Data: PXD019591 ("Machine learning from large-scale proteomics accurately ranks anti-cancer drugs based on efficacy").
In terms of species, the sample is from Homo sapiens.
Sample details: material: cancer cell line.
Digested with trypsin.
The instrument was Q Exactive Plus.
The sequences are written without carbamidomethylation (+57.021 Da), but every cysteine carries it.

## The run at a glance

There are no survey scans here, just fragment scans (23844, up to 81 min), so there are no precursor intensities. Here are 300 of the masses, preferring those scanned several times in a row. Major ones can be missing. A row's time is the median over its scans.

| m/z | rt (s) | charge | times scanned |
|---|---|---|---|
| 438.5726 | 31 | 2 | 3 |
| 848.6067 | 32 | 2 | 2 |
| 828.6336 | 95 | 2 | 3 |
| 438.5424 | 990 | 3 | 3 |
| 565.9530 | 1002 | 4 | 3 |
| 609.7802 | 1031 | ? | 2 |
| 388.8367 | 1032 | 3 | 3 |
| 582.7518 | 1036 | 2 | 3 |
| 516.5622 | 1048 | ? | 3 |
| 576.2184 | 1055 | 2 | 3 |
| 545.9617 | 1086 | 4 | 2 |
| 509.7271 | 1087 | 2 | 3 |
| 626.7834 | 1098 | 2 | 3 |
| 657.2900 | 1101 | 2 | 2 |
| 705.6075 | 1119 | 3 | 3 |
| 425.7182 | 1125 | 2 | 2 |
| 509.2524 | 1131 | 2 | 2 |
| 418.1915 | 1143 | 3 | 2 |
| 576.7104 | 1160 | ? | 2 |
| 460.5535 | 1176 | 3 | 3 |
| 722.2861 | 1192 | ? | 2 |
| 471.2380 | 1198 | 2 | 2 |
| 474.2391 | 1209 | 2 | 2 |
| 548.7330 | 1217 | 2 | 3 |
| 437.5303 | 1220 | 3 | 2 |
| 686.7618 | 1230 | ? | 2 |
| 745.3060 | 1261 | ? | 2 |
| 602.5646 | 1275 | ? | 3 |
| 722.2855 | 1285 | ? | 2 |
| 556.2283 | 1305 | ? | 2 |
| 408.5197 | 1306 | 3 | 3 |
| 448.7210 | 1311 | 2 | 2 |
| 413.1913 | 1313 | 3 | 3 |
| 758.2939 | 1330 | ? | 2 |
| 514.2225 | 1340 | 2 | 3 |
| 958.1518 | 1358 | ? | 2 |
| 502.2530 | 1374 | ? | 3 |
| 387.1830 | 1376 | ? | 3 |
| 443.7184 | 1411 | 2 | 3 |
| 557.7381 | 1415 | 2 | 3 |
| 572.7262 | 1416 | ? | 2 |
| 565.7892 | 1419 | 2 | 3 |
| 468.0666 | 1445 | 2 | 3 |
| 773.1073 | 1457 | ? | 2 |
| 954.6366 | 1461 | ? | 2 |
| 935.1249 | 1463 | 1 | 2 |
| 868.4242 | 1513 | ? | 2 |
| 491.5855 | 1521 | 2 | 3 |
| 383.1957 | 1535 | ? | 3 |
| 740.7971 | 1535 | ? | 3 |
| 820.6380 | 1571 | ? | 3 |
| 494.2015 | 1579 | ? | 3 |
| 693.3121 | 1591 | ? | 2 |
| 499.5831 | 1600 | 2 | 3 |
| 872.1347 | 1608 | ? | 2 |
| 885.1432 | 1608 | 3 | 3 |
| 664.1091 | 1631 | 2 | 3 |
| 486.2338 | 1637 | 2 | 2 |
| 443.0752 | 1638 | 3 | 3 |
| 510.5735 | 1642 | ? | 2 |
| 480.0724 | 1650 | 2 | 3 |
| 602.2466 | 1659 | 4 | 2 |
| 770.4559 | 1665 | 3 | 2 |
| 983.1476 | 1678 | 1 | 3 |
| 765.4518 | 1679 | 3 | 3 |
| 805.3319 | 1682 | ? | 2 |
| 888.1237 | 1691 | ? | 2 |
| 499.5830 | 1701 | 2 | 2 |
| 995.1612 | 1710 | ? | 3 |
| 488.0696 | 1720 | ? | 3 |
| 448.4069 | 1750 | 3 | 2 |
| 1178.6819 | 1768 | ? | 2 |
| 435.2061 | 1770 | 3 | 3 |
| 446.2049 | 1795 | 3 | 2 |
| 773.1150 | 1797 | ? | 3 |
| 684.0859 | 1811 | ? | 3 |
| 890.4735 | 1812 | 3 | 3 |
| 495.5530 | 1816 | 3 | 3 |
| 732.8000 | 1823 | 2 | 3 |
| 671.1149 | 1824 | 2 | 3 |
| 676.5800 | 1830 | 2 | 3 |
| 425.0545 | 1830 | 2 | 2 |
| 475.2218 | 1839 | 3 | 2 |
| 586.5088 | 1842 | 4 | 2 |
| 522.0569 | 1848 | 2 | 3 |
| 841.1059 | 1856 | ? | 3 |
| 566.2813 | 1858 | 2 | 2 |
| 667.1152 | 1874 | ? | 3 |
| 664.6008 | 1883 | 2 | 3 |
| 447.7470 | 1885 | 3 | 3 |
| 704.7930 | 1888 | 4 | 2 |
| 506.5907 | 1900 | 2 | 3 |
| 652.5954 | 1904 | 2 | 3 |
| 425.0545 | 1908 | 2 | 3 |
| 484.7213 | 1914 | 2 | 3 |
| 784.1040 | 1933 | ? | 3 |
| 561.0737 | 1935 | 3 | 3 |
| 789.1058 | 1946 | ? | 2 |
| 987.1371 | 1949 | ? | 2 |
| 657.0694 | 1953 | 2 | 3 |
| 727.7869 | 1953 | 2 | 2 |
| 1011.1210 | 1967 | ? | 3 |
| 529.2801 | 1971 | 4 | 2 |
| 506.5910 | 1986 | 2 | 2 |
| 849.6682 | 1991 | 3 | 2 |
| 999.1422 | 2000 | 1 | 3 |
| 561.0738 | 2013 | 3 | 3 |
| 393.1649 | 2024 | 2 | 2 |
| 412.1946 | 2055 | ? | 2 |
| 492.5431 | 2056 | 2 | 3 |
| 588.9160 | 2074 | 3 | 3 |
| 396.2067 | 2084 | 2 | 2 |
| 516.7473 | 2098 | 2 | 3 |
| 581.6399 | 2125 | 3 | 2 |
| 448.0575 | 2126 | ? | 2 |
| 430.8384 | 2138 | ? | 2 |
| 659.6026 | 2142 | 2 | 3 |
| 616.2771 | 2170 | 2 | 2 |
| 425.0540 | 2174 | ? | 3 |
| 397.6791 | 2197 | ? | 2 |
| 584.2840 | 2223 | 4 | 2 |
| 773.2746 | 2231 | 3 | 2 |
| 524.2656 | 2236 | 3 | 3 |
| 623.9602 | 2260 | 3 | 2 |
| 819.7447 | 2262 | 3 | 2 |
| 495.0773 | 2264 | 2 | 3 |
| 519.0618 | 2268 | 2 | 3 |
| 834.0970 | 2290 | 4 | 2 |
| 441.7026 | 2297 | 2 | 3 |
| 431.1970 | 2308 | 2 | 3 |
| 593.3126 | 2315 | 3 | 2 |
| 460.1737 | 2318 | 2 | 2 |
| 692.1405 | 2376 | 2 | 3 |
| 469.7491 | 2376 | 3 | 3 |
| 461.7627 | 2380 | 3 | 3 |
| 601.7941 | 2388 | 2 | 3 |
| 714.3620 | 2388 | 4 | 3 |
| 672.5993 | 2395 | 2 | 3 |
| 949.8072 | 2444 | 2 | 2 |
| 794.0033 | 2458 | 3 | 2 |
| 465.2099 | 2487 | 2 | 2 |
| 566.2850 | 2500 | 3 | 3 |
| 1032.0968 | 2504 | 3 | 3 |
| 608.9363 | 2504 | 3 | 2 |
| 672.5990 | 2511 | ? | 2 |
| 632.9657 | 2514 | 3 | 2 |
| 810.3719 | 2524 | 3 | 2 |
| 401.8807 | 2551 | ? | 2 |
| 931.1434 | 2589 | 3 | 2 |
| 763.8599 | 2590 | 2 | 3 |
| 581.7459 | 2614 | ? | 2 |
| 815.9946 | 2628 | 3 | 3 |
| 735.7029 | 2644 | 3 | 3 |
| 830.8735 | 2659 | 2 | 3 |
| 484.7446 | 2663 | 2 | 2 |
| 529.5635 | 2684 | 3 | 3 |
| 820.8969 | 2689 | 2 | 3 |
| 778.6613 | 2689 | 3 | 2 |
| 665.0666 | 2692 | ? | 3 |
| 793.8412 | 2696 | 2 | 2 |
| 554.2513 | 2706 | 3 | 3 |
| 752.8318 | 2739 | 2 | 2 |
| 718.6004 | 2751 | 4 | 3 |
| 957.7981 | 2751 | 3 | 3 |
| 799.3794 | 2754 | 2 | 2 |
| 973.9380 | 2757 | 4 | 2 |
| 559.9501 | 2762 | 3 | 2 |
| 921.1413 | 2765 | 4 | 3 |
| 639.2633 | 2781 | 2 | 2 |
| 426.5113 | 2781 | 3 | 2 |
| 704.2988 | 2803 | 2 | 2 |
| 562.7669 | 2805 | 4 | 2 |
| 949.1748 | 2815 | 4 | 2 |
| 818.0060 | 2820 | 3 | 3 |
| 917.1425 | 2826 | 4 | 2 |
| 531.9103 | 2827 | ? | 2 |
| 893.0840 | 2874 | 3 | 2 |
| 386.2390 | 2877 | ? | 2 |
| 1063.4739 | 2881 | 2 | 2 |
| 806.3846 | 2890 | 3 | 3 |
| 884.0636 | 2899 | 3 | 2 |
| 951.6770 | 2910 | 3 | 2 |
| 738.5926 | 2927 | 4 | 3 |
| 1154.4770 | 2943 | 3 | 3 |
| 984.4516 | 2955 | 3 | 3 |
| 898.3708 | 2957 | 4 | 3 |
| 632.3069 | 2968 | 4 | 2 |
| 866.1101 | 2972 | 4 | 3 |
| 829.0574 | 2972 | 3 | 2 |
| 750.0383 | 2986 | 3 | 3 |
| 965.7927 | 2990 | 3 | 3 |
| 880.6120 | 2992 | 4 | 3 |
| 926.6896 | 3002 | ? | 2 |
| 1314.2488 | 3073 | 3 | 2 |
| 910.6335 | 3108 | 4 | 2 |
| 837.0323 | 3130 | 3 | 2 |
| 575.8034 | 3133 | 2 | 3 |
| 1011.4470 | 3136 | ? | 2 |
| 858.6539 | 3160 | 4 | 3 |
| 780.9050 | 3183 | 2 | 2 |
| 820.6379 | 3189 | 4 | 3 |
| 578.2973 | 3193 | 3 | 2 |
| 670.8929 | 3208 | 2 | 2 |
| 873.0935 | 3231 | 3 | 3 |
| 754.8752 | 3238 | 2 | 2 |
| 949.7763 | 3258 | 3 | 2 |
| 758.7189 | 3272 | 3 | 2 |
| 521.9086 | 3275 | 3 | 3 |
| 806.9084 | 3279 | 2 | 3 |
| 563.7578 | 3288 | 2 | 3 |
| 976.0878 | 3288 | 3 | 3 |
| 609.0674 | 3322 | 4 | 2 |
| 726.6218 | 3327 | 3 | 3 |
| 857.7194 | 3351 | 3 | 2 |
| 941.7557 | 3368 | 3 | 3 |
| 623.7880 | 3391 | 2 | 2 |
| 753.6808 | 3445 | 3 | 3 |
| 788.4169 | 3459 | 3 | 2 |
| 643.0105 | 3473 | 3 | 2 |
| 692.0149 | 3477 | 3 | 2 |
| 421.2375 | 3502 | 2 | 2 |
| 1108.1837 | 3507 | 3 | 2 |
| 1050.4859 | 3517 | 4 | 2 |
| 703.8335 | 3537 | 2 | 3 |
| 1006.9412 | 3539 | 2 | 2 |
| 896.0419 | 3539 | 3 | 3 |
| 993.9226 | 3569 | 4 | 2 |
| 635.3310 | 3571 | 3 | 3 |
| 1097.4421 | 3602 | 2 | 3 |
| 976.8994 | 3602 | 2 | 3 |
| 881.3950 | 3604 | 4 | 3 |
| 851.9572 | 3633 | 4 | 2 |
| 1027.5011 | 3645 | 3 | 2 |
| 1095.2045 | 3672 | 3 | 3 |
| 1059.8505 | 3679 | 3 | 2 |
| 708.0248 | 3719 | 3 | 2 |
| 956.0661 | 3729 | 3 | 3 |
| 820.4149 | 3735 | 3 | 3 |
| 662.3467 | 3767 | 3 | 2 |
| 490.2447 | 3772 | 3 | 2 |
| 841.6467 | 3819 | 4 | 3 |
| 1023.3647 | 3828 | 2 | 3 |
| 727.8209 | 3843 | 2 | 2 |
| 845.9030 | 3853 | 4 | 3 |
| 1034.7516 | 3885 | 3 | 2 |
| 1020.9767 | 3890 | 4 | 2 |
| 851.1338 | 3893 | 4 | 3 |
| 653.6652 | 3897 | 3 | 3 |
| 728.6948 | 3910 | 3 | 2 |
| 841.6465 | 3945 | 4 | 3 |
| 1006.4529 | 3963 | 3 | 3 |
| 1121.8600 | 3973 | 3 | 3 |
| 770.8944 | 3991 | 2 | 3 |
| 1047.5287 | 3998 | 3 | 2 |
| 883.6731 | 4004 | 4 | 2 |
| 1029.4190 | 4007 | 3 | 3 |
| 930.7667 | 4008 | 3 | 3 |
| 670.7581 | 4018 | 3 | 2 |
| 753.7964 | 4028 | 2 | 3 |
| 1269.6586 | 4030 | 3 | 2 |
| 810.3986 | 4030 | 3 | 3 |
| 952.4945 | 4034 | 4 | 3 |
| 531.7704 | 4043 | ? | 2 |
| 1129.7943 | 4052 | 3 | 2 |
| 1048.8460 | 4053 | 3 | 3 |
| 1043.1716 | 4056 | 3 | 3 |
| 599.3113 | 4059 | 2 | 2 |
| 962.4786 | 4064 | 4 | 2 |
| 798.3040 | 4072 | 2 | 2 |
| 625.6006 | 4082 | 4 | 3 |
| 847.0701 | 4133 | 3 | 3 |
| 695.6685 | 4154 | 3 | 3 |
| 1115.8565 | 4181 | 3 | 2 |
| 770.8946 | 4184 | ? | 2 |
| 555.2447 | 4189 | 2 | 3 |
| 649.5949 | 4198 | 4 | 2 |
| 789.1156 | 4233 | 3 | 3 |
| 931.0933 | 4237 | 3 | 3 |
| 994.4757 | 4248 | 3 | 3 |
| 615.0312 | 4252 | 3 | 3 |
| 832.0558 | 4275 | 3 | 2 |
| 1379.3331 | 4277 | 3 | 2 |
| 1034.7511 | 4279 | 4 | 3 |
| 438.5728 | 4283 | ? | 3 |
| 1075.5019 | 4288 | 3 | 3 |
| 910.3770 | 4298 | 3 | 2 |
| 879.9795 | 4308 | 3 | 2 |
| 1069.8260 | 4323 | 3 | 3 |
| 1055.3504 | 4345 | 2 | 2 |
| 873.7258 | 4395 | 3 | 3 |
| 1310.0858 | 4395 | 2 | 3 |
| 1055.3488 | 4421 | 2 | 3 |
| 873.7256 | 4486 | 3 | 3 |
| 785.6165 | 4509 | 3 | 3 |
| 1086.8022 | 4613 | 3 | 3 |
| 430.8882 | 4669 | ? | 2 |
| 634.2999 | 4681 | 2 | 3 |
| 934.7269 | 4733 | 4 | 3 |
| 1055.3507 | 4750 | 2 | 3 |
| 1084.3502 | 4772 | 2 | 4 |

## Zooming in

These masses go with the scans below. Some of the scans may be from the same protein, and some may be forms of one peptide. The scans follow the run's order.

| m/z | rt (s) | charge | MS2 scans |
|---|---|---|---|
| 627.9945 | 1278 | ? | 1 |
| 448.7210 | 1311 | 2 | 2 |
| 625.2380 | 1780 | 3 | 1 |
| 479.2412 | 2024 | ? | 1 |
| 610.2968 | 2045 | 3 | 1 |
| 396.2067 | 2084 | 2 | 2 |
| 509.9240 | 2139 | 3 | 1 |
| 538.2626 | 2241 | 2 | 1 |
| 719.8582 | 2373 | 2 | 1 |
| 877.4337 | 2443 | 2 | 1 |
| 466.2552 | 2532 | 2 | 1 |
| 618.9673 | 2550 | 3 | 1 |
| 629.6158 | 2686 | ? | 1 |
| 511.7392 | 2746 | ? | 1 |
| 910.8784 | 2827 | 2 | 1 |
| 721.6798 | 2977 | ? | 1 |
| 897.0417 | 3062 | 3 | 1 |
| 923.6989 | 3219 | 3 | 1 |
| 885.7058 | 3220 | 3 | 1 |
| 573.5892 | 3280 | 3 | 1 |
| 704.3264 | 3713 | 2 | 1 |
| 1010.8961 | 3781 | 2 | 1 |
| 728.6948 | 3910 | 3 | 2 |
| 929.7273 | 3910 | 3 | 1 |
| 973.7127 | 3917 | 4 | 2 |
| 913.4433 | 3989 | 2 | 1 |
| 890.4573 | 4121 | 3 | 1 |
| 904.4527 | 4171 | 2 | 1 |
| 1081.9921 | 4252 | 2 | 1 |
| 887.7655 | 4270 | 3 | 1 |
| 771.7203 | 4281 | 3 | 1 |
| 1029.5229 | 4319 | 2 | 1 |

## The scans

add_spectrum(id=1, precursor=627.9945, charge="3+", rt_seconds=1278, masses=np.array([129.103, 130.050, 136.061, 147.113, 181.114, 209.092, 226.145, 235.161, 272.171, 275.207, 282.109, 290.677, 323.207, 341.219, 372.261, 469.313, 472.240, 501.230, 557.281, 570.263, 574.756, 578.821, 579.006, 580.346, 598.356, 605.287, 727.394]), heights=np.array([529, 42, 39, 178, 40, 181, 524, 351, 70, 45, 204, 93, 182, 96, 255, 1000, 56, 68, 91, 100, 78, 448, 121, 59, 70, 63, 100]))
Peptide: NKWQPDDVTESLPPKK - highly likely, 90%
From: BCL-6 corepressor-like protein 1 (BCORL1, Q5H9F3)
Peak assignments:
y1-H2O	129.103
y1	147.113
y4^2	235.161
y2	275.207
int(PPK)	323.207
y3	372.261
y4	469.313
b4	557.281

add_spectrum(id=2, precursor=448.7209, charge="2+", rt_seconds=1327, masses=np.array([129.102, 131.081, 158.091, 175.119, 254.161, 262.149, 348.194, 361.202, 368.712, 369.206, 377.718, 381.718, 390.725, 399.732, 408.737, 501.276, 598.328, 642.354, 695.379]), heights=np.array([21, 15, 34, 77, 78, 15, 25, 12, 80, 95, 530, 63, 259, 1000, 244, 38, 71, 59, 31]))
Peptide: RPTS(ph)LSR - about even, 40%; else RPT(ph)SLSR - less likely, 25%; else RPTSLS(ph)R - less likely, 5%; else something unlisted - less likely, 30%
Same sequence; the site is what is uncertain.
From: Rho GTPase-activating protein 45 (ARHGAP45, Q92619), if the peptide is right
Peak assignments for the first candidate:
y1-NH3	158.091
y1	175.119
b2	254.161
y2	262.149
prec-H3PO4^2	399.732
y6-H3PO4	642.354

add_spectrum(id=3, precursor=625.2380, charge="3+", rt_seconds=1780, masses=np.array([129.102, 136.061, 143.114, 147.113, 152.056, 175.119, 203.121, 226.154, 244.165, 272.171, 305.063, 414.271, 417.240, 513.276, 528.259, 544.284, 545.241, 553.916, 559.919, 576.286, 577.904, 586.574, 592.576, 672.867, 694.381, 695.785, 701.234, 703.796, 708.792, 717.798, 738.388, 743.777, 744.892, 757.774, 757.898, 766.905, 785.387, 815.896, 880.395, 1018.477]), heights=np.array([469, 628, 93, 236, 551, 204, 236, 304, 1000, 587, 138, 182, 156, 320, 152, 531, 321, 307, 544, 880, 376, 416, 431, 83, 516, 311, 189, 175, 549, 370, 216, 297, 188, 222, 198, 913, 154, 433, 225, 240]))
Peptide: HS(ph)ENET(ph)SDREDGLPK - about even, 60%; else HS(ph)ENETS(ph)DREDGLPK - less likely, 30%; else something unlisted - less likely, 10%
Same sequence; the site is what is uncertain.
From: Protein IWS1 homolog (IWS1, Q96ST2)
Peak assignments for the first candidate:
y1-H2O	129.102
y1	147.113
y2-H2O	226.154
y2	244.165
b2	305.063
y4	414.271
prec-H3PO4^3	592.576

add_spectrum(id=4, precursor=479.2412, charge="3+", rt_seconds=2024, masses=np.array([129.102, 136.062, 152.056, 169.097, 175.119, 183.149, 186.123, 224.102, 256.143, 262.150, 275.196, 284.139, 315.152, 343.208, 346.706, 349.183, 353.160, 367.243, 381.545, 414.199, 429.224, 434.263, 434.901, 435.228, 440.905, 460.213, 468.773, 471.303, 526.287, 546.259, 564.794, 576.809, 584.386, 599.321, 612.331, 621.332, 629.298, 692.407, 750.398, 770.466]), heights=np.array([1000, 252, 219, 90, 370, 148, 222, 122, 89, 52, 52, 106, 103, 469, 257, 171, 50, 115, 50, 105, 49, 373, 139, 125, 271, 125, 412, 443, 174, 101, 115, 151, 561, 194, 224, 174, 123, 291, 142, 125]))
Peptide: GKTDS(ph)PWIKPAR - almost certain, 99%
From: Histone-lysine N-methyltransferase EHMT1 (EHMT1, Q9H9B1)
Peak assignments:
b2-NH3	169.097
y1	175.119
b2	186.123
int(PW-CO)	256.143
int(PW)	284.139
y3	343.208
y7^2	434.263
y8-H3PO4^2	468.773
y4	471.303
y9-H3PO4^2	526.287
y10-H3PO4^2	576.809
y5	584.386
y6	770.466

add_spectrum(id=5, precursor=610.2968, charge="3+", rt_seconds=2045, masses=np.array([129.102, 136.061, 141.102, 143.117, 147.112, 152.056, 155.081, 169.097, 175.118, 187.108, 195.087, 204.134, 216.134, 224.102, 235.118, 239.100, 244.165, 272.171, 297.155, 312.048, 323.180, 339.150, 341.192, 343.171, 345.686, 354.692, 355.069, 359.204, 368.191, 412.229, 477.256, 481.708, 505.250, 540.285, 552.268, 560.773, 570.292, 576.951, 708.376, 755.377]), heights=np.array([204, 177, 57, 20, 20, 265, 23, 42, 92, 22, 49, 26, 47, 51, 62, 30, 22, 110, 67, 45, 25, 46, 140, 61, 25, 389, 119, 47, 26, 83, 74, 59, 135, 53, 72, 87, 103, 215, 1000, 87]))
Peptide: MSKPGS(ph)PGSVIPAQAHGK - about even, 45%; else MSKPGSPGS(ph)VIPAQAHGK - less likely, 35%; else MS(ph)KPGSPGSVIPAQAHGK - less likely, 10%
Same sequence; the site is what is uncertain.
From: Inactive histone-lysine N-methyltransferase 2E (KMT2E, Q8IZD2)
Peak assignments for the first candidate:
y1-H2O	129.102
int(PA-CO)	141.102
y1	147.112
int(PG)	155.081
int(PA)	169.097
y2-NH3	187.108
int(HG)	195.087
y2	204.134
int(SK)	216.134
int(PAQ)	297.155
y3-H2O	323.180
y3	341.192
y7^2	354.692
int(PAQA)	368.191
y4	412.229
int(PAQAH)	505.250
y5	540.285
y7	708.376

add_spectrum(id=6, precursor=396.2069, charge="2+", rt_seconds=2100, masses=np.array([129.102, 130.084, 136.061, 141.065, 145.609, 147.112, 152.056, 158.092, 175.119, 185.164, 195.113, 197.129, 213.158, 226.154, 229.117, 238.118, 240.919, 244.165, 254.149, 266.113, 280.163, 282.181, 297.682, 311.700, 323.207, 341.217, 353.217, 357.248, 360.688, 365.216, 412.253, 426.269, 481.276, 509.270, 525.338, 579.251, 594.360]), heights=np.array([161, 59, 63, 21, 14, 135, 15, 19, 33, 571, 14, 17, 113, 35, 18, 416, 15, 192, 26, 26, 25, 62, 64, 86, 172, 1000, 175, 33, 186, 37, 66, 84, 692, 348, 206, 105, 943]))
Peptide: VLS(ph)APPK - almost certain, 99%
From: RAS protein activator like-3 (RASAL3, Q86YV0)
Peak assignments:
y1-H2O	129.102
y1-NH3	130.084
y1	147.112
a2	185.164
int(PP)	195.113
b2	213.158
y2-H2O	226.154
y2	244.165
b3-H3PO4	282.181
y6-H3PO4^2	297.682
y3-H2O	323.207
y3	341.217
b4-H3PO4	353.217
y4	412.253
y5-H3PO4	481.276
y5	579.251
y6-H3PO4	594.360

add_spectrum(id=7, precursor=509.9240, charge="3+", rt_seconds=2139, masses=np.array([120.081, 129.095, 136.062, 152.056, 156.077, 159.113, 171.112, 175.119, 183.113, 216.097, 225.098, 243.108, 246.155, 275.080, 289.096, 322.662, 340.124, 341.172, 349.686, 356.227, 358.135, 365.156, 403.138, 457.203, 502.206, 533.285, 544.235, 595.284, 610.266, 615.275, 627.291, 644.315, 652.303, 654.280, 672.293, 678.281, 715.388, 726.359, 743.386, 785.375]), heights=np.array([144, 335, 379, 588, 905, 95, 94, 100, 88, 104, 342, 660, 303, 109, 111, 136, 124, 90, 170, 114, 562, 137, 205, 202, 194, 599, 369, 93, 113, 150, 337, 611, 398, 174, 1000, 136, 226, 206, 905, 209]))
Peptide: KLNCQVIGASVDSH - almost certain, 99%
From: Peroxiredoxin-1 (PRDX1, Q06830)
Peak assignments:
y1	156.077
int(IG)	171.112
int(GAS)	216.097
y2-H2O	225.098
y2	243.108
int(NC)	275.080
int(CQ)	289.096
b5^2	322.662
y3-H2O	340.124
b3	356.227
y3	358.135
int(NCQ)	403.138
y4	457.203
int(NCQV)	502.206
y5	544.235
y6	615.275
b5-NH3	627.291
b5	644.315
y7-H2O	654.280
y7	672.293
a6	715.388
b6-NH3	726.359
b6	743.386
y8	785.375

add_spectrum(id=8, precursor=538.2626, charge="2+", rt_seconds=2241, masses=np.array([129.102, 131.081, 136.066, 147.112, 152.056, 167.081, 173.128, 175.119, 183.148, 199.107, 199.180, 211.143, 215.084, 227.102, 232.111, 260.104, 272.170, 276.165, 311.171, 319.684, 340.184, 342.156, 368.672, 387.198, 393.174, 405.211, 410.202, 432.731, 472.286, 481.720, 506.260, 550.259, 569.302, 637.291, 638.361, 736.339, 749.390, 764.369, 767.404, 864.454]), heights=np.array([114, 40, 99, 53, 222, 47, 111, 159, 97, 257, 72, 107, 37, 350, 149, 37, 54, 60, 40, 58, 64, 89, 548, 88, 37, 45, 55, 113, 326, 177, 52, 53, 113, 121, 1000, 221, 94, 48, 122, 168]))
Peptide: IPEPS(ph)PVTR - almost certain, 99%
From: Kinesin-like protein KIF21A (KIF21A, Q7Z4S6)
Peak assignments:
y1	175.119
a2	183.148
int(PE-CO)	199.107
b2	211.143
int(PE)	227.102
y2	276.165
y6-H3PO4^2	319.684
b3	340.184
y6^2	368.672
y8-H3PO4^2	432.731
y4	472.286
y8^2	481.720
b5-H3PO4	506.260
y6-H3PO4	638.361
y6	736.339
y7-H3PO4	767.404
y8-H3PO4	864.454

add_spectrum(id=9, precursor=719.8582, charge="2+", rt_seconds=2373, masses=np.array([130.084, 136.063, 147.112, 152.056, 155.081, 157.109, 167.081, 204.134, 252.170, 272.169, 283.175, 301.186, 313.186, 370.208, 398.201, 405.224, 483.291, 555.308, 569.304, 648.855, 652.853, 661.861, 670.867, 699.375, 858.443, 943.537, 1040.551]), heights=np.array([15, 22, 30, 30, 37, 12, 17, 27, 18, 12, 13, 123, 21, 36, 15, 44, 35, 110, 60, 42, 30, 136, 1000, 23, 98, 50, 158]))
Peptide: RFTPPSTALS(ph)PGK - almost certain, 99%
From: Runt-related transcription factor 1 (RUNX1, Q01196)
Peak assignments:
y1-NH3	130.084
y1	147.112
int(PG)	155.081
y2	204.134
y3-H2O	283.175
y3	301.186
y4-H3PO4	370.208
b3	405.224
y5-H3PO4	483.291
b11-H3PO4^2	569.304
prec-H3PO4^2	670.867
b8	858.443
b10-H3PO4	1040.551

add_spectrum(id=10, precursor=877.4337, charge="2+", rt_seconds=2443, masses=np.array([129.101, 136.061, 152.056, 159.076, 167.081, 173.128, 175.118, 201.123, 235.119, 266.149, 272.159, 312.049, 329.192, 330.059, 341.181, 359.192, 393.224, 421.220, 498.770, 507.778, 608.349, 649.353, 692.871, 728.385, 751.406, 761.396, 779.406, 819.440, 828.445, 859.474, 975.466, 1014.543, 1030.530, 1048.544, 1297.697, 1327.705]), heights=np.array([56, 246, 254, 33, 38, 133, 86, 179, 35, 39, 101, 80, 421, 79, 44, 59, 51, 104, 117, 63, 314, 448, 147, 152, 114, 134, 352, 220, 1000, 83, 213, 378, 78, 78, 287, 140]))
Peptide: SIASPSVHPATPIS(ph)PGR - almost certain, 99%
From: Runt-related transcription factor 1 (RUNX1, Q01196)
Peak assignments:
int(AS)	159.076
a2	173.128
y1	175.118
b2	201.123
int(HP)	235.119
b3	272.159
y3	329.192
b4-H2O	341.181
b4	359.192
int(PSVH)	421.220
y10-H3PO4^2	507.778
y6-H3PO4	608.349
y13-H3PO4^2	649.353
y14-H3PO4^2	692.871
y15-H3PO4^2	728.385
a8	751.406
b8-H2O	761.396
b8	779.406
prec-H3PO4^2	828.445
y9	975.466
y10-H3PO4	1014.543
b11-H2O	1030.530
b11	1048.544
y13-H3PO4	1297.697
b14-H3PO4	1327.705

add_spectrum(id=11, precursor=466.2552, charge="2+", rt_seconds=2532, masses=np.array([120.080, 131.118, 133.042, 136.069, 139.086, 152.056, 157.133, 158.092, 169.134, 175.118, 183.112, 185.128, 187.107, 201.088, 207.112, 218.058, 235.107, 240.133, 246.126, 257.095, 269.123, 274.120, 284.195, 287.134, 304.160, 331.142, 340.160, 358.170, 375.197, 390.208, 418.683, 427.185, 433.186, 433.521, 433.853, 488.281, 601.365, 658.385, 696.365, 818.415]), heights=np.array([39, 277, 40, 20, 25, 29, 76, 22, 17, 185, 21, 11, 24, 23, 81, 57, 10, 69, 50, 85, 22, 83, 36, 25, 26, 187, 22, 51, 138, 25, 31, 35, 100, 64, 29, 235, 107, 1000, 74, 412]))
Peptide: ICLEQLR - about even, 40%; else something unlisted - about even, 60%
Peak assignments:
C(cam) immonium	133.042
y1-NH3	158.092
y1	175.118
a2	246.126
b2	274.120
y5	658.385
y6	818.415

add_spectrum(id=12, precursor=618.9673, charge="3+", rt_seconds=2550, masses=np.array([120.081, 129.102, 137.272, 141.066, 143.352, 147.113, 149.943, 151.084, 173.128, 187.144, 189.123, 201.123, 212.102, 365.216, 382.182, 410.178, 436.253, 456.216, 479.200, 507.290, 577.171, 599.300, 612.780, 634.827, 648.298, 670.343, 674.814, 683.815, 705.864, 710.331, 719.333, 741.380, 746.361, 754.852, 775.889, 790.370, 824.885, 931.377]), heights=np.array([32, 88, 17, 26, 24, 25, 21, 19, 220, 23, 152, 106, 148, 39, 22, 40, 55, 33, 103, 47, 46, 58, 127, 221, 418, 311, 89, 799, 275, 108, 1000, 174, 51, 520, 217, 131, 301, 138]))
Peptide: GSQHS(ph)PTRPPVAAAAASLG - highly likely, 95%
From: Glucocorticoid-induced transcript 1 protein (GLCCI1, Q86VQ1)
Peak assignments:
int(SL-CO)	173.128
y2	189.123
int(SL)	201.123
int(PPVA)	365.216
a4	382.182
b4	410.178
int(PPVAA)	436.253
b5-H3PO4	479.200
int(PPVAAA)	507.290
b5	577.171
b11^2	612.780
b13-H3PO4^2	634.827
b12^2	648.298
b14-H3PO4^2	670.343
b13-H2O^2	674.814
b13^2	683.815
b15-H3PO4^2	705.864
b14-H2O^2	710.331
b14^2	719.333
b16-H3PO4^2	741.380
b15^2	754.852
b16^2	790.370
b17-H2O^2	824.885
b8	931.377

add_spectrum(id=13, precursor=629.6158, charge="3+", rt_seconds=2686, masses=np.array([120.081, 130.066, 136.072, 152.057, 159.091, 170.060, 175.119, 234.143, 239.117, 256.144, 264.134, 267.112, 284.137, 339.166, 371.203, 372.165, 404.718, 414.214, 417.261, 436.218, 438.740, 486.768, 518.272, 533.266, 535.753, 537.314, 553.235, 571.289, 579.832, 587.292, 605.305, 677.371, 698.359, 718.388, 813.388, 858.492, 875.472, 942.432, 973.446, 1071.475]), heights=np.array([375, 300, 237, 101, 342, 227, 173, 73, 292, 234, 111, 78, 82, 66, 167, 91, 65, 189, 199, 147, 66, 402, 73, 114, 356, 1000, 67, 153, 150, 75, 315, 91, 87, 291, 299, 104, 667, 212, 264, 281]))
Peptide: FLRPS(ph)DDEELSFHSK - almost certain, 99%
From: CWF19-like protein 2 (CWF19L2, Q2TBE0)
Peak assignments:
F immonium	120.081
y2	234.143
y3	371.203
int(SFH)	372.165
b3	417.261
y4	518.272
y5-H2O	587.292
y5	605.305
b6-H3PO4	698.359
y6	718.388
b7-H3PO4	813.388
b8-H3PO4	942.432
b9-H3PO4	1071.475

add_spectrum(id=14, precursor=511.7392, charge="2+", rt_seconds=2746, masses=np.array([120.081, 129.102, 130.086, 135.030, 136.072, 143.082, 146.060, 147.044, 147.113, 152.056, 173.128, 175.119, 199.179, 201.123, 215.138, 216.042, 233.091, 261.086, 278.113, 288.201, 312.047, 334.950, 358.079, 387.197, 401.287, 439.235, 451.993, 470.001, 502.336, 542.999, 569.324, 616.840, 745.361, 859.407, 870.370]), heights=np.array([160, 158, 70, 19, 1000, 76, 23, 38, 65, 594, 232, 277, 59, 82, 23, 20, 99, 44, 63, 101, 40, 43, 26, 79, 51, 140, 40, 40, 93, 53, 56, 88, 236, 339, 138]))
Peptide: YNY(ph)TLLR - almost certain, 99%
From: UBX domain-containing protein 6 (UBXN6, Q9BZV1)
Peak assignments:
y1	175.119
Y(ph) immonium	216.042
b2-NH3	261.086
b2	278.113
y2	288.201
y3	401.287
y4	502.336
y5	745.361
y6	859.407

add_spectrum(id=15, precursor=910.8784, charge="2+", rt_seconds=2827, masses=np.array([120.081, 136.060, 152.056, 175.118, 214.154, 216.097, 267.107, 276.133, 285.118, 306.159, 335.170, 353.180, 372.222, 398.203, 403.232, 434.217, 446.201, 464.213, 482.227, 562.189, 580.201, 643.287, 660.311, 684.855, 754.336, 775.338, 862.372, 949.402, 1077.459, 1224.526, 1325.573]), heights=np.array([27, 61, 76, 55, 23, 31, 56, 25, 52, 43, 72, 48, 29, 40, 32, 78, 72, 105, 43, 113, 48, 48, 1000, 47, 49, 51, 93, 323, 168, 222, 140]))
Peptide: QSS(ph)LTFQSSDPEQMR - highly likely, 95%
From: Cordon-bleu protein-like 1 (COBLL1, Q53SF7)
Peak assignments:
F immonium	120.081
y1	175.118
b2	216.097
int(FQ)	276.133
b3-H3PO4	285.118
y2	306.159
b4-H3PO4	398.203
y3	434.217
int(TFQS)	464.213
b5-NH3	580.201
y5-NH3	643.287
y5	660.311
y6	775.338
y7	862.372
y8	949.402
y9	1077.459
y10	1224.526
y11	1325.573

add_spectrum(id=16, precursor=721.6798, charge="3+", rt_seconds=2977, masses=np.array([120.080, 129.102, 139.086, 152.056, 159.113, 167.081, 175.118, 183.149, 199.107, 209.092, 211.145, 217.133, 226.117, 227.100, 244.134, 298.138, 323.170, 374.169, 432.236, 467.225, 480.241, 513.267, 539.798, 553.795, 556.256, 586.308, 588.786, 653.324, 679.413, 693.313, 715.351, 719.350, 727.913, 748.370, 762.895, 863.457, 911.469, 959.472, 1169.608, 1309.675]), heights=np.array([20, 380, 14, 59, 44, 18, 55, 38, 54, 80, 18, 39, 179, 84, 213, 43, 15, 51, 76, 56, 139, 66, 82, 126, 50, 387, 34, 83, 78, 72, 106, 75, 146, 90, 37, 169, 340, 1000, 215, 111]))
Peptide: KDPEASKAS(ph)PLPFEPWQR - highly likely, 85%; else something unlisted - less likely, 15%
From: Protein FAM117A (FAM117A, Q9C073)
Peak assignments:
F immonium	120.080
y1	175.118
int(PL-CO)	183.149
int(PL)	211.145
b2-H2O	226.117
b2-NH3	227.100
int(PEA)	298.138
b3-H2O	323.170
int(PFE)	374.169
y7^2	480.241
int(PEASK)	513.267
b11-H3PO4^2	553.795
y4	586.308
y5	715.351
y13-H3PO4^2	762.895
y16-H3PO4^2	911.469
y7	959.472
y9	1169.608
y11-H3PO4	1309.675

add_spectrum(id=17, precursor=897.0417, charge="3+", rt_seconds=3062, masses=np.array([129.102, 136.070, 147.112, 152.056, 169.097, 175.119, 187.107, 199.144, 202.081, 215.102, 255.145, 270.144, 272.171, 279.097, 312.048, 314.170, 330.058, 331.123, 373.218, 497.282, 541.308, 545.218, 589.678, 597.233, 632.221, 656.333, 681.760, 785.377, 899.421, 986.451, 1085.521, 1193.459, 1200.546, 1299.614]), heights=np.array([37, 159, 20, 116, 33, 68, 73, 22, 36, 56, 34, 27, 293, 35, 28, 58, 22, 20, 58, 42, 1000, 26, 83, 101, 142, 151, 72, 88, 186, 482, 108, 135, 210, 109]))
Peptide: YDS(ph)DGDKSDDLVVDVSNEDPATPR - about even, 50%; else YDSDGDKS(ph)DDLVVDVSNEDPATPR - about even, 45%
Same sequence; the site is what is uncertain.
From: Transducin-like enhancer protein 3 (TLE3, Q04726)
Peak assignments for the first candidate:
int(PA)	169.097
y1	175.119
int(VS)	187.107
int(VV)	199.144
int(SN)	202.081
int(VD)	215.102
y2-NH3	255.145
int(PAT)	270.144
y2	272.171
b2	279.097
int(VVD)	314.170
int(SNE)	331.123
y3	373.218
y5	541.308
b10^2	589.678
b11-H3PO4^2	597.233
y6	656.333
y7	785.377
y8	899.421
y9	986.451
y10	1085.521
b11-H3PO4	1193.459
y11	1200.546
y12	1299.614

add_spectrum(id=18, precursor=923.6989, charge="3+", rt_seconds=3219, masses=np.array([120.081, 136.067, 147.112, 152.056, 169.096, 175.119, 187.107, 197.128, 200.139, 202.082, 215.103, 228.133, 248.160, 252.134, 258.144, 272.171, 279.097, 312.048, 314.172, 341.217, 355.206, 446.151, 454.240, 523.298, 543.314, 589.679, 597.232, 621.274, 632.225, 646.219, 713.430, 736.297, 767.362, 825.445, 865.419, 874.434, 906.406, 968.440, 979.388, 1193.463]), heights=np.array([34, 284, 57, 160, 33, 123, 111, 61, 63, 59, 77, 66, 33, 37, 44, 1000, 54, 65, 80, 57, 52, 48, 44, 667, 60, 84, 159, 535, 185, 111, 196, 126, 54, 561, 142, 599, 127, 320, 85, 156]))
Peptide: YDS(ph)DGDKSDDLVVDVSNEDPAT(ph)PR - about even, 50%; else YDSDGDKS(ph)DDLVVDVSNEDPAT(ph)PR - less likely, 35%
Same sequence; the site is what is uncertain.
From: Transducin-like enhancer protein 3 (TLE3, Q04726)
Peak assignments for the first candidate:
int(PA)	169.096
y1	175.119
int(VS)	187.107
int(SN)	202.082
int(VD)	215.103
y2	272.171
b2	279.097
int(VVD)	314.172
y3-H3PO4	355.206
int(SNED)	446.151
y5-H3PO4	523.298
b10^2	589.679
b11-H3PO4^2	597.232
y5	621.274
b11^2	646.219
y6	736.297
y7-H3PO4	767.362
y9-H3PO4	968.440
y8	979.388
b11-H3PO4	1193.463

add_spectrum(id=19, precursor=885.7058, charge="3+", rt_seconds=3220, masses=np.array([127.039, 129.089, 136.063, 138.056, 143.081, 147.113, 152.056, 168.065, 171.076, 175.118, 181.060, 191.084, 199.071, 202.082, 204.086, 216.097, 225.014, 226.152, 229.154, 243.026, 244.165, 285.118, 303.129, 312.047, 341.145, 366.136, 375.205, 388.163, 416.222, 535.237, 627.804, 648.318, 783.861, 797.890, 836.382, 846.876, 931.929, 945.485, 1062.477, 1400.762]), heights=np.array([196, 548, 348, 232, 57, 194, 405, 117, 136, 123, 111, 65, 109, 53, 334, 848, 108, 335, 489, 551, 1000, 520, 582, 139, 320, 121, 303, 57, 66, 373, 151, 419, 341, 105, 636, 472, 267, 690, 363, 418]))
Peptide: TNSMSSSGLGS(ph)PNRSS(ph)PSIICMPK - more likely than not, 80%; else TNSMSSSGLGS(ph)PNRS(ph)SPSIICMPK - less likely, 15%
Same sequence; the site is what is uncertain.
From: CCR4-NOT transcription complex subunit 2 (CNOT2, Q9NZN8)
Peak assignments for the first candidate:
y1	147.113
b2-NH3	199.071
int(NS)	202.082
b2	216.097
y2-H2O	226.152
y2	244.165
b3-H2O	285.118
b3	303.129
y3	375.205
y4	535.237
y5	648.318
y13^2	783.861
y15-H3PO4^2	846.876
y17-H3PO4^2	931.929
y8	945.485
y20-H3PO4^2	1062.477

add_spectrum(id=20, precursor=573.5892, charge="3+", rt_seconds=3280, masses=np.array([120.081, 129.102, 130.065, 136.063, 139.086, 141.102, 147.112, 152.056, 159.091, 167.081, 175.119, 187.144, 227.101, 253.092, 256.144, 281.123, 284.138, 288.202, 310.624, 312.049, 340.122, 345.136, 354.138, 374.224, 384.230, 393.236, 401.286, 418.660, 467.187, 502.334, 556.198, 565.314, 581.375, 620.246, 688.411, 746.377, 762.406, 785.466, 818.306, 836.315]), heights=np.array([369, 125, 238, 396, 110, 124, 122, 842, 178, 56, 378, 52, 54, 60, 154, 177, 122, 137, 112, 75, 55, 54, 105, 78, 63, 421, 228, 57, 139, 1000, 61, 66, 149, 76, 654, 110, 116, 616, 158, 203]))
Peptide: S(ph)PNSHDSEPWTLLR - almost certain, 98%
From: Calmodulin-regulated spectrin-associated protein 1 (CAMSAP1, Q5T5Y3)
Peak assignments:
W immonium	159.091
b2-H3PO4	167.081
y1	175.119
int(EP)	227.101
int(HD)	253.092
int(PW-CO)	256.144
b3-H3PO4	281.123
int(PW)	284.138
y2	288.202
b6-H3PO4^2	310.624
int(SHD)	340.122
b7-H3PO4^2	354.138
y6-H2O^2	384.230
y6^2	393.236
y3	401.286
b8-H3PO4^2	418.660
b9-H3PO4^2	467.187
y4	502.334
b6-H3PO4	620.246
y5	688.411
y6	785.466
b8-H3PO4	836.315

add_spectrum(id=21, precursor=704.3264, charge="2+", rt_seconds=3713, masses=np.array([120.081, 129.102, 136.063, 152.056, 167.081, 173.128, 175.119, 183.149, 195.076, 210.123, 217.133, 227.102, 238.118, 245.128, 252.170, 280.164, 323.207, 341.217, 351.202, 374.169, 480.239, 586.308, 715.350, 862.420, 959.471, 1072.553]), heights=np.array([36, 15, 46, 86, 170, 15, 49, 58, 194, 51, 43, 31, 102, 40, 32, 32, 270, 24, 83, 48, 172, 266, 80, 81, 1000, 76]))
Compared with scan 16, the neutral mass is about 755.38 Da lighter. Recurring here: that scan's y1, y4, y5, y7 and y7^2.
Peptide: AS(ph)PLPFEPWQR - almost certain, 99%
From: Protein FAM117A (FAM117A, Q9C073)
Peak assignments:
F immonium	120.081
y1	175.119
int(PF-CO)	217.133
int(EP)	227.102
b3-H3PO4	238.118
int(PF)	245.128
b4-H3PO4	351.202
int(PFE)	374.169
y7^2	480.239
y4	586.308
y5	715.350
y6	862.420
y7	959.471
y8	1072.553

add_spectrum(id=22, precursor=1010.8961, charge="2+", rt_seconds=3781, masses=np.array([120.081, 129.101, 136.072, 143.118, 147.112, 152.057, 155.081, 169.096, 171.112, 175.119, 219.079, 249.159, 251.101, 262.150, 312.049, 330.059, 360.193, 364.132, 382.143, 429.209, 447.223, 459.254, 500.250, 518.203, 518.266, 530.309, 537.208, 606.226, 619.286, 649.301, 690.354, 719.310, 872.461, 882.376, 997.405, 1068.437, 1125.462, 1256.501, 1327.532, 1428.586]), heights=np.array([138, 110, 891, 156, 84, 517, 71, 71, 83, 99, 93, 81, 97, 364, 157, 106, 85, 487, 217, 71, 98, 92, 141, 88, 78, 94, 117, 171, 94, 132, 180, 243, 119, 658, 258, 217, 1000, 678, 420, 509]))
Peptide: MSYLTAMGADYLS(ph)CDSR - almost certain, 99%
From: Tight junction protein 2 (TJP2, Q9UDY2)
Peak assignments:
y1	175.119
b2	219.079
int(SY)	251.101
y2	262.150
b3-H2O	364.132
b3	382.143
y4	537.208
y5-H3PO4	606.226
b6-H2O	649.301
y6-H3PO4	719.310
y7-H3PO4	882.376
y8-H3PO4	997.405
y9-H3PO4	1068.437
y10-H3PO4	1125.462
y11-H3PO4	1256.501
y12-H3PO4	1327.532
y13-H3PO4	1428.586

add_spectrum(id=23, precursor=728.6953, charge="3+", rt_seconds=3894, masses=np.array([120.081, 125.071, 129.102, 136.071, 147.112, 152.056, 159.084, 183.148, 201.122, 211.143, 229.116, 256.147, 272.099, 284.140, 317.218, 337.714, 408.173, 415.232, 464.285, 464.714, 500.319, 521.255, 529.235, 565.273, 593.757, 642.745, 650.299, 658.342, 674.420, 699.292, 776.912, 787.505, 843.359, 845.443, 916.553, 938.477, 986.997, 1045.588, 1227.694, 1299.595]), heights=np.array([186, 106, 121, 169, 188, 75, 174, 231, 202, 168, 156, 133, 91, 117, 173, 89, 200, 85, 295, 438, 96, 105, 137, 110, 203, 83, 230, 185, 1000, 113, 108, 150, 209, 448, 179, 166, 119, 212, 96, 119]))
Peptide: IPWHMGHS(ph)IEEIPIFGLK - almost certain, 99%
From: Isoform 2 of Cleavage and polyadenylation specificity factor subunit 6 (CPSF6, Q16630-2)
Peak assignments:
F immonium	120.081
y1-H2O	129.102
y1	147.112
a2	183.148
b2	211.143
int(PW)	284.140
y3	317.218
y6^2	337.714
int(PIFG)	415.232
y4	464.285
b8-H3PO4^2	464.714
b9-H3PO4^2	521.255
b11-H3PO4^2	650.299
y6	674.420
b11^2	699.292
y14-H3PO4^2	776.912
y7	787.505
y15-H3PO4^2	845.443
y8	916.553
y16-H3PO4^2	938.477
y17-H3PO4^2	986.997
y9	1045.588
y11-H3PO4	1227.694
b11-H3PO4	1299.595

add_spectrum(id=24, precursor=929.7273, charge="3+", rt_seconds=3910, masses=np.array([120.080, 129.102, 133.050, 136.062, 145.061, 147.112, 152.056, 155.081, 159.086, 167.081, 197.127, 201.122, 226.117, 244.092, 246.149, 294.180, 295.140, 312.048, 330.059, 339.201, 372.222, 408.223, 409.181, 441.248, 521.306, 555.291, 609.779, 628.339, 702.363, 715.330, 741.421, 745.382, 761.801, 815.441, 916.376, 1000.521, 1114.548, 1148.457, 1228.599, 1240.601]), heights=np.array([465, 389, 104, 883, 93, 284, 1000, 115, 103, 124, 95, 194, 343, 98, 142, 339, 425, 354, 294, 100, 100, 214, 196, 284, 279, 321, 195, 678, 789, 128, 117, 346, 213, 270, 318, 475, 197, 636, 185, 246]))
Peptide: SGGGENEERYS(ph)PTDNNANIFNFFK - highly likely, 95%
From: Serine/threonine-protein kinase PLK4 (PLK4, O00444)
Peak assignments:
F immonium	120.080
y1-H2O	129.102
b2	145.061
y1	147.112
int(EN)	244.092
y2	294.180
y6^2	408.223
y3	441.248
y4	555.291
y5	702.363
y6	815.441
b9	916.376
y8	1000.521
y9	1114.548
b11-H3PO4	1148.457
y10	1228.599

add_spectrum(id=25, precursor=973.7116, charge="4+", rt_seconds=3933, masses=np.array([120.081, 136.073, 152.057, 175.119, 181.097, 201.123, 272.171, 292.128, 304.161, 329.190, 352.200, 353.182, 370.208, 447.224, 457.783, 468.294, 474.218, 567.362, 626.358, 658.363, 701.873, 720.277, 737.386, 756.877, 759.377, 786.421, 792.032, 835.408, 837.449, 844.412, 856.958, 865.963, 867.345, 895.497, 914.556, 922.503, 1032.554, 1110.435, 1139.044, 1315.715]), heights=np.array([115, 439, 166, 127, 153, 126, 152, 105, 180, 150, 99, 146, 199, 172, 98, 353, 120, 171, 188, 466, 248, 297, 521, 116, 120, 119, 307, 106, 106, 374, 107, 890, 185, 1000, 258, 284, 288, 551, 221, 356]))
Peptide: QIQPSPPWSYDQSY(ph)QYLGSIASPSVHPATPISPGR - less likely, 25%; else QIQPSPPWSY(ph)DQSYQYLGSIASPSVHPATPISPGR - less likely, 20%; else QIQPS(ph)PPWSYDQSYQYLGSIASPSVHPATPISPGR - less likely, 20%; else QIQPSPPWSYDQSYQY(ph)LGSIASPSVHPATPISPGR - less likely, 10%; else something unlisted - less likely, 25%
Same sequence; the site is what is uncertain.
From: Runt-related transcription factor 1 (RUNX1, Q01196), if the peptide is right
Peak assignments for the first candidate:
Y immonium	136.073
y1	175.119
int(SI)	201.123
int(QY)	292.128
y3	329.190
b3-H2O	352.200
b3-NH3	353.182
b3	370.208
y6	626.358
y13^2	658.363
y14^2	701.873
y15^2	737.386
y17^2	837.449
y18-H2O^2	856.958
y18^2	865.963
y9	895.497
y19^2	922.503
y10	1032.554
y13	1315.715

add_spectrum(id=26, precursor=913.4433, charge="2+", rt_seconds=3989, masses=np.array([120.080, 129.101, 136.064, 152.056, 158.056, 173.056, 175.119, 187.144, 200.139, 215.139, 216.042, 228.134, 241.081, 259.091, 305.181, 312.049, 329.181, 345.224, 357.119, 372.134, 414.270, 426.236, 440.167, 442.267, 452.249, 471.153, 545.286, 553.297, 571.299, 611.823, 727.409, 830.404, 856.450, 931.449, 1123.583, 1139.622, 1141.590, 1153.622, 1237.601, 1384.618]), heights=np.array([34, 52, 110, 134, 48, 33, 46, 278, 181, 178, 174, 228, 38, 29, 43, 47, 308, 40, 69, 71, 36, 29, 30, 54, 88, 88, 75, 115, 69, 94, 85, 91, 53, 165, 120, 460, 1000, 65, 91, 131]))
Peptide: TINLY(ph)PLTNYTFGTK - almost certain, 99%
From: Cleavage and polyadenylation specificity factor subunit 5 (NUDT21, O43809)
Peak assignments:
F immonium	120.080
y1-H2O	129.101
a2	187.144
int(IN-CO)	200.139
b2	215.139
Y(ph) immonium	216.042
int(IN)	228.134
y3	305.181
b3	329.181
int(LY(ph))	357.119
a4	414.270
int(PLTN)	426.236
b4	442.267
y4	452.249
y5	553.297
y10^2	571.299
y7	830.404
y8	931.449
y10-H2O	1123.583
y10	1141.590
y11	1384.618

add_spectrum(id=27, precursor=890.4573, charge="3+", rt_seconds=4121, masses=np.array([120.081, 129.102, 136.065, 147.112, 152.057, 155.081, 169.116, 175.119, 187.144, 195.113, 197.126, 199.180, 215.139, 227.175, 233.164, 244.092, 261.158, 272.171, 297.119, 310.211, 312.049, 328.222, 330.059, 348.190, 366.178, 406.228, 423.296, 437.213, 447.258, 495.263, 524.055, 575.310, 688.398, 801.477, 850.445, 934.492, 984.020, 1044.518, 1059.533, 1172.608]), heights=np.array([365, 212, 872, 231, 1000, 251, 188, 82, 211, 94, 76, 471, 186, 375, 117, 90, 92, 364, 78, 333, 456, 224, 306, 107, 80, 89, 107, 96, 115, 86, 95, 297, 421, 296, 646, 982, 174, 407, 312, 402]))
Peptide: IITITGTQDQIQNAQY(ph)LLQNSVK - highly likely, 90%
From: Heterogeneous nuclear ribonucleoprotein K (HNRNPK, P61978)
Peak assignments:
y1-H2O	129.102
y1	147.112
a2	199.180
b2	227.175
b3-H2O	310.211
b3	328.222
b4-H2O	423.296
y4	447.258
y5	575.310
y6	688.398
y7	801.477
y8	1044.518

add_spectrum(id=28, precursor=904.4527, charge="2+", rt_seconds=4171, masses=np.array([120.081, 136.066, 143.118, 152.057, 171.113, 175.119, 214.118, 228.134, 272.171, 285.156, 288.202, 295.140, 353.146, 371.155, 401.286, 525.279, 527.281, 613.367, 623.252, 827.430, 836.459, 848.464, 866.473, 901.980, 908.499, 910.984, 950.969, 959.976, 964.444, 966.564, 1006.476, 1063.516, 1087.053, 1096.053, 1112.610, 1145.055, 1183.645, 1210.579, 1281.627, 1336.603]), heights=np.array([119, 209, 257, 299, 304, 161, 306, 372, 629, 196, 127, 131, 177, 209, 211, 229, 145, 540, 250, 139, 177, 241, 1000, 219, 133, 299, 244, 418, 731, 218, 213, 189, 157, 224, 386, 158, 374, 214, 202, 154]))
Peptide: GIENLAFVPSS(ph)PDILR - highly likely, 90%; else GIENLAFVPS(ph)SPDILR - less likely, 10%
Same sequence; the site is what is uncertain.
From: Solute carrier organic anion transporter family member 4C1 (SLCO4C1, Q6ZQN7)
Peak assignments for the first candidate:
F immonium	120.081
a2	143.118
b2	171.113
y1	175.119
int(NL)	228.134
y2	288.202
y3	401.286
b5	527.281
y5	613.367
b8-NH3	827.430
y8-H3PO4	866.473
y8	964.444
y9	1063.516
y10-H3PO4	1112.610
y11-H3PO4	1183.645
y10	1210.579
y11	1281.627

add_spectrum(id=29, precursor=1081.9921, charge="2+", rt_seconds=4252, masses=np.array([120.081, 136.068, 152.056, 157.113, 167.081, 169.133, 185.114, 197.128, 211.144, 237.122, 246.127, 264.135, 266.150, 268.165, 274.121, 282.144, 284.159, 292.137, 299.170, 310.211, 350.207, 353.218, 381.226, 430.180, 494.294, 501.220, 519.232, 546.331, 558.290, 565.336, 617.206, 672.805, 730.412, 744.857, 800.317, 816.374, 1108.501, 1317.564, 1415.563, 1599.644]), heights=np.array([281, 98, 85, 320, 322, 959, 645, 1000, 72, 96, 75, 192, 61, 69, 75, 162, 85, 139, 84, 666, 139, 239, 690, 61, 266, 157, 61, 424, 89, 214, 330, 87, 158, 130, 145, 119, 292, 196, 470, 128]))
Peptide: ASS(ph)PGHPAFLEDGSPSPVLAF - more likely than not, 75%; else AS(ph)SPGHPAFLEDGSPSPVLAF - less likely, 15%
Same sequence; the site is what is uncertain.
From: Protein FAM117A (FAM117A, Q9C073)
Peak assignments for the first candidate:
F immonium	120.081
y2	237.122
int(PSP-H2O)	264.135
int(SPV-H2O)	266.150
int(PSP)	282.144
int(SPV)	284.159
int(PGH)	292.137
int(PVL)	310.211
y3	350.207
int(PSPVL)	494.294
b6-H3PO4	519.232
y5	546.331
int(PAFLE)	558.290
int(PSPVLA)	565.336
b6	617.206
y7	730.412
b16-H2O^2	800.317
b14-H2O	1415.563
b16-H2O	1599.644

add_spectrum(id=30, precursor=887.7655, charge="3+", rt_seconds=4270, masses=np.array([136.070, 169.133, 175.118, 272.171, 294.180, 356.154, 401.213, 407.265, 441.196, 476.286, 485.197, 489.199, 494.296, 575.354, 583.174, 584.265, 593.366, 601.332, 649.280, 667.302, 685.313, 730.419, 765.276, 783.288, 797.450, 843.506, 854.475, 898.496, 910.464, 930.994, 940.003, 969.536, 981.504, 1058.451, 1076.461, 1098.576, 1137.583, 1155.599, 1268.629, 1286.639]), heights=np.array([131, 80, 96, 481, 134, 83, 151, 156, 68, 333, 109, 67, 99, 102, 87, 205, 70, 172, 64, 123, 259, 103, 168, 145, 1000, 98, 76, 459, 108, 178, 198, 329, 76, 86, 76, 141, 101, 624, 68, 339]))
Peptide: TNS(ph)AEVTPPVLSVMGEATPVSIEPR - about even, 60%; else T(ph)NSAEVTPPVLSVMGEATPVSIEPR - about even, 40%
Same sequence; the site is what is uncertain.
From: Mitotic deacetylase-associated SANT domain protein (MIDEAS, Q6PJG2)
Peak assignments for the first candidate:
y1	175.118
y2	272.171
int(PPV)	294.180
b4-H3PO4	356.154
y3	401.213
int(PPVL)	407.265
b5-H3PO4	485.197
int(PPVLS)	494.296
b5	583.174
b6-H3PO4	584.265
int(PPVLSV)	593.366
y5	601.332
b7-H3PO4	685.313
b7-H2O	765.276
b7	783.288
y7	797.450
y8	898.496
y18-H2O^2	930.994
y18^2	940.003
y9	969.536
b10-H2O	1058.451
b10	1076.461
y10	1098.576
y11-H2O	1137.583
y11	1155.599
y12-H2O	1268.629
y12	1286.639

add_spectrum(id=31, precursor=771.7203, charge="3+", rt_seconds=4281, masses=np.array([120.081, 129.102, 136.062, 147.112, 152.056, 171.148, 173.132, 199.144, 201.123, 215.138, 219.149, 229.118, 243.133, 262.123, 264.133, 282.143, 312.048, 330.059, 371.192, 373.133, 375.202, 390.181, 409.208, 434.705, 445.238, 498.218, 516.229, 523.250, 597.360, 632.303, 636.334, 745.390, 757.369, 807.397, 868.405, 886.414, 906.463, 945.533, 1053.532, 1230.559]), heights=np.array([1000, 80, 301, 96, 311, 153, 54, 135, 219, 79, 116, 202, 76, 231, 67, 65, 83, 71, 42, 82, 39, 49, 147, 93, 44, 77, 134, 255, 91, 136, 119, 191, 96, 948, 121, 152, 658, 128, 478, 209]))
Peptide: VEGTEPTTAFNLFVGNLNFN(deam)K - highly likely, 95%
From: Nucleolin (NCL, P19338)
Peak assignments:
F immonium	120.081
y1-H2O	129.102
y1	147.112
a2	201.123
b2	229.118
int(PTTA)	371.192
int(FNL)	375.202
y3	409.208
b5-H2O	498.218
b5	516.229
y4	523.250
int(PTTAFN)	632.303
y5	636.334
y7	807.397
b9-H2O	868.405
b9	886.414
y8	906.463
y9	1053.532

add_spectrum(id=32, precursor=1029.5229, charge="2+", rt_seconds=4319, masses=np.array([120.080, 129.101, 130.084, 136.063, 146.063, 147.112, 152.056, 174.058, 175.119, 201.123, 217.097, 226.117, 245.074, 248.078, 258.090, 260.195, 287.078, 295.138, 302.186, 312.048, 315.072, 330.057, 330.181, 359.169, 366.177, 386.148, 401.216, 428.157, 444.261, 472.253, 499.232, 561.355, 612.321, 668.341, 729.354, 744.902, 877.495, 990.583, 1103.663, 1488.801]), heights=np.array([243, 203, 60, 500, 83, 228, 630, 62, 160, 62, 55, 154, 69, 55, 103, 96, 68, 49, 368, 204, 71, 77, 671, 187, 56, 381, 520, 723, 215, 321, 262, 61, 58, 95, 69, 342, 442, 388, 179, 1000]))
Peptide: S(ph)FIAAPCQIITNTSTLLK - almost certain, 99%
From: Shugoshin 1 (SGO1, Q5FBB7)
Peak assignments:
F immonium	120.080
y1-H2O	129.101
y1-NH3	130.084
y1	147.112
b2-H3PO4	217.097
int(PC)	258.090
y2	260.195
a2	287.078
b2	315.072
b3-H3PO4	330.181
int(PCQ)	386.148
b4-H3PO4	401.216
b3	428.157
b5-H3PO4	472.253
int(PCQI)	499.232
y5	561.355
y13^2	744.902
y8	877.495
y9	990.583
y10	1103.663
y13	1488.801

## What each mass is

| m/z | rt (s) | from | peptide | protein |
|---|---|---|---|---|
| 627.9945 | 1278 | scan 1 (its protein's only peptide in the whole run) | NKWQPDDVTESLPPKK | BCORL1 (rests on one peptide) |
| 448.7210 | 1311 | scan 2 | RPTS(ph)LSR (only a guess) | ARHGAP45, if the peptide is right |
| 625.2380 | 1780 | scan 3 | HS(ph)ENET(ph)SDREDGLPK (site uncertain) | IWS1 |
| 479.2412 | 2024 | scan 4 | GKTDS(ph)PWIKPAR | EHMT1 |
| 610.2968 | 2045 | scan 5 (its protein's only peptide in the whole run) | MSKPGS(ph)PGSVIPAQAHGK (site uncertain) | KMT2E (rests on one peptide) |
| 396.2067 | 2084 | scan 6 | VLS(ph)APPK | RASAL3 |
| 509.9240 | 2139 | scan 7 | KLNCQVIGASVDSH | PRDX1 |
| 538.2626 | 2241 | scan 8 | IPEPS(ph)PVTR | KIF21A |
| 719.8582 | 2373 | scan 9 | RFTPPSTALS(ph)PGK | RUNX1 |
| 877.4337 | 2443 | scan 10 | SIASPSVHPATPIS(ph)PGR | RUNX1 |
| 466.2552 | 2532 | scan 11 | ICLEQLR (only a guess) | - |
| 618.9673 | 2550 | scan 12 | GSQHS(ph)PTRPPVAAAAASLG | GLCCI1 |
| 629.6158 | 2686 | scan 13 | FLRPS(ph)DDEELSFHSK | CWF19L2 |
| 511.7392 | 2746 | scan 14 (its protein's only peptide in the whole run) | YNY(ph)TLLR | UBXN6 (rests on one peptide) |
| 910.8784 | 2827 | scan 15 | QSS(ph)LTFQSSDPEQMR | COBLL1 |
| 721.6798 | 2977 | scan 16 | KDPEASKAS(ph)PLPFEPWQR | FAM117A |
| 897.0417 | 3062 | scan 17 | YDS(ph)DGDKSDDLVVDVSNEDPATPR (site uncertain) | TLE3 |
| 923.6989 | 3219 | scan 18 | YDS(ph)DGDKSDDLVVDVSNEDPAT(ph)PR (site uncertain) | TLE3 |
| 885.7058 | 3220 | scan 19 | TNSMSSSGLGS(ph)PNRSS(ph)PSIICMPK (site uncertain) | CNOT2 |
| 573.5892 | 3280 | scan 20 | S(ph)PNSHDSEPWTLLR | CAMSAP1 |
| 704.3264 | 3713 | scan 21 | AS(ph)PLPFEPWQR | FAM117A |
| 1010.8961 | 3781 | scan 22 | MSYLTAMGADYLS(ph)CDSR | TJP2 |
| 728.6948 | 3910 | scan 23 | IPWHMGHS(ph)IEEIPIFGLK | CPSF6 |
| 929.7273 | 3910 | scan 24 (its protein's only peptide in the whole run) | SGGGENEERYS(ph)PTDNNANIFNFFK | PLK4 (rests on one peptide) |
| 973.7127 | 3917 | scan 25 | QIQPSPPWSYDQSY(ph)QYLGSIASPSVHPATPISPGR (only a guess) | RUNX1, if the peptide is right |
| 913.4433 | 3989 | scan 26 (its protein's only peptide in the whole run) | TINLY(ph)PLTNYTFGTK | NUDT21 (rests on one peptide) |
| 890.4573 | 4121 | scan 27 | IITITGTQDQIQNAQY(ph)LLQNSVK | HNRNPK |
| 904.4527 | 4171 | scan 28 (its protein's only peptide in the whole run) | GIENLAFVPSS(ph)PDILR (site uncertain) | SLCO4C1 (rests on one peptide) |
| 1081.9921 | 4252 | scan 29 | ASS(ph)PGHPAFLEDGSPSPVLAF (site uncertain) | FAM117A |
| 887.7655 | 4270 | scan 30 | TNS(ph)AEVTPPVLSVMGEATPVSIEPR (site uncertain) | MIDEAS |
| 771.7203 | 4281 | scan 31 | VEGTEPTTAFNLFVGNLNFN(deam)K | NCL |
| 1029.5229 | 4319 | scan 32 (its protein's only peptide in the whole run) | S(ph)FIAAPCQIITNTSTLLK | SGO1 (rests on one peptide) |

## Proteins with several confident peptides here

- Scans 9 and 10: 2 peptides of Runt-related transcription factor 1 (RUNX1, Q01196). These scans cover residues 12-24 and 263-279 of its 453 residues. Scan 25 may belong here too.
- Scans 16, 21 and 29: 3 peptides of Protein FAM117A (FAM117A, Q9C073). These scans cover residues 304-324 and 420-437 of its 453 residues.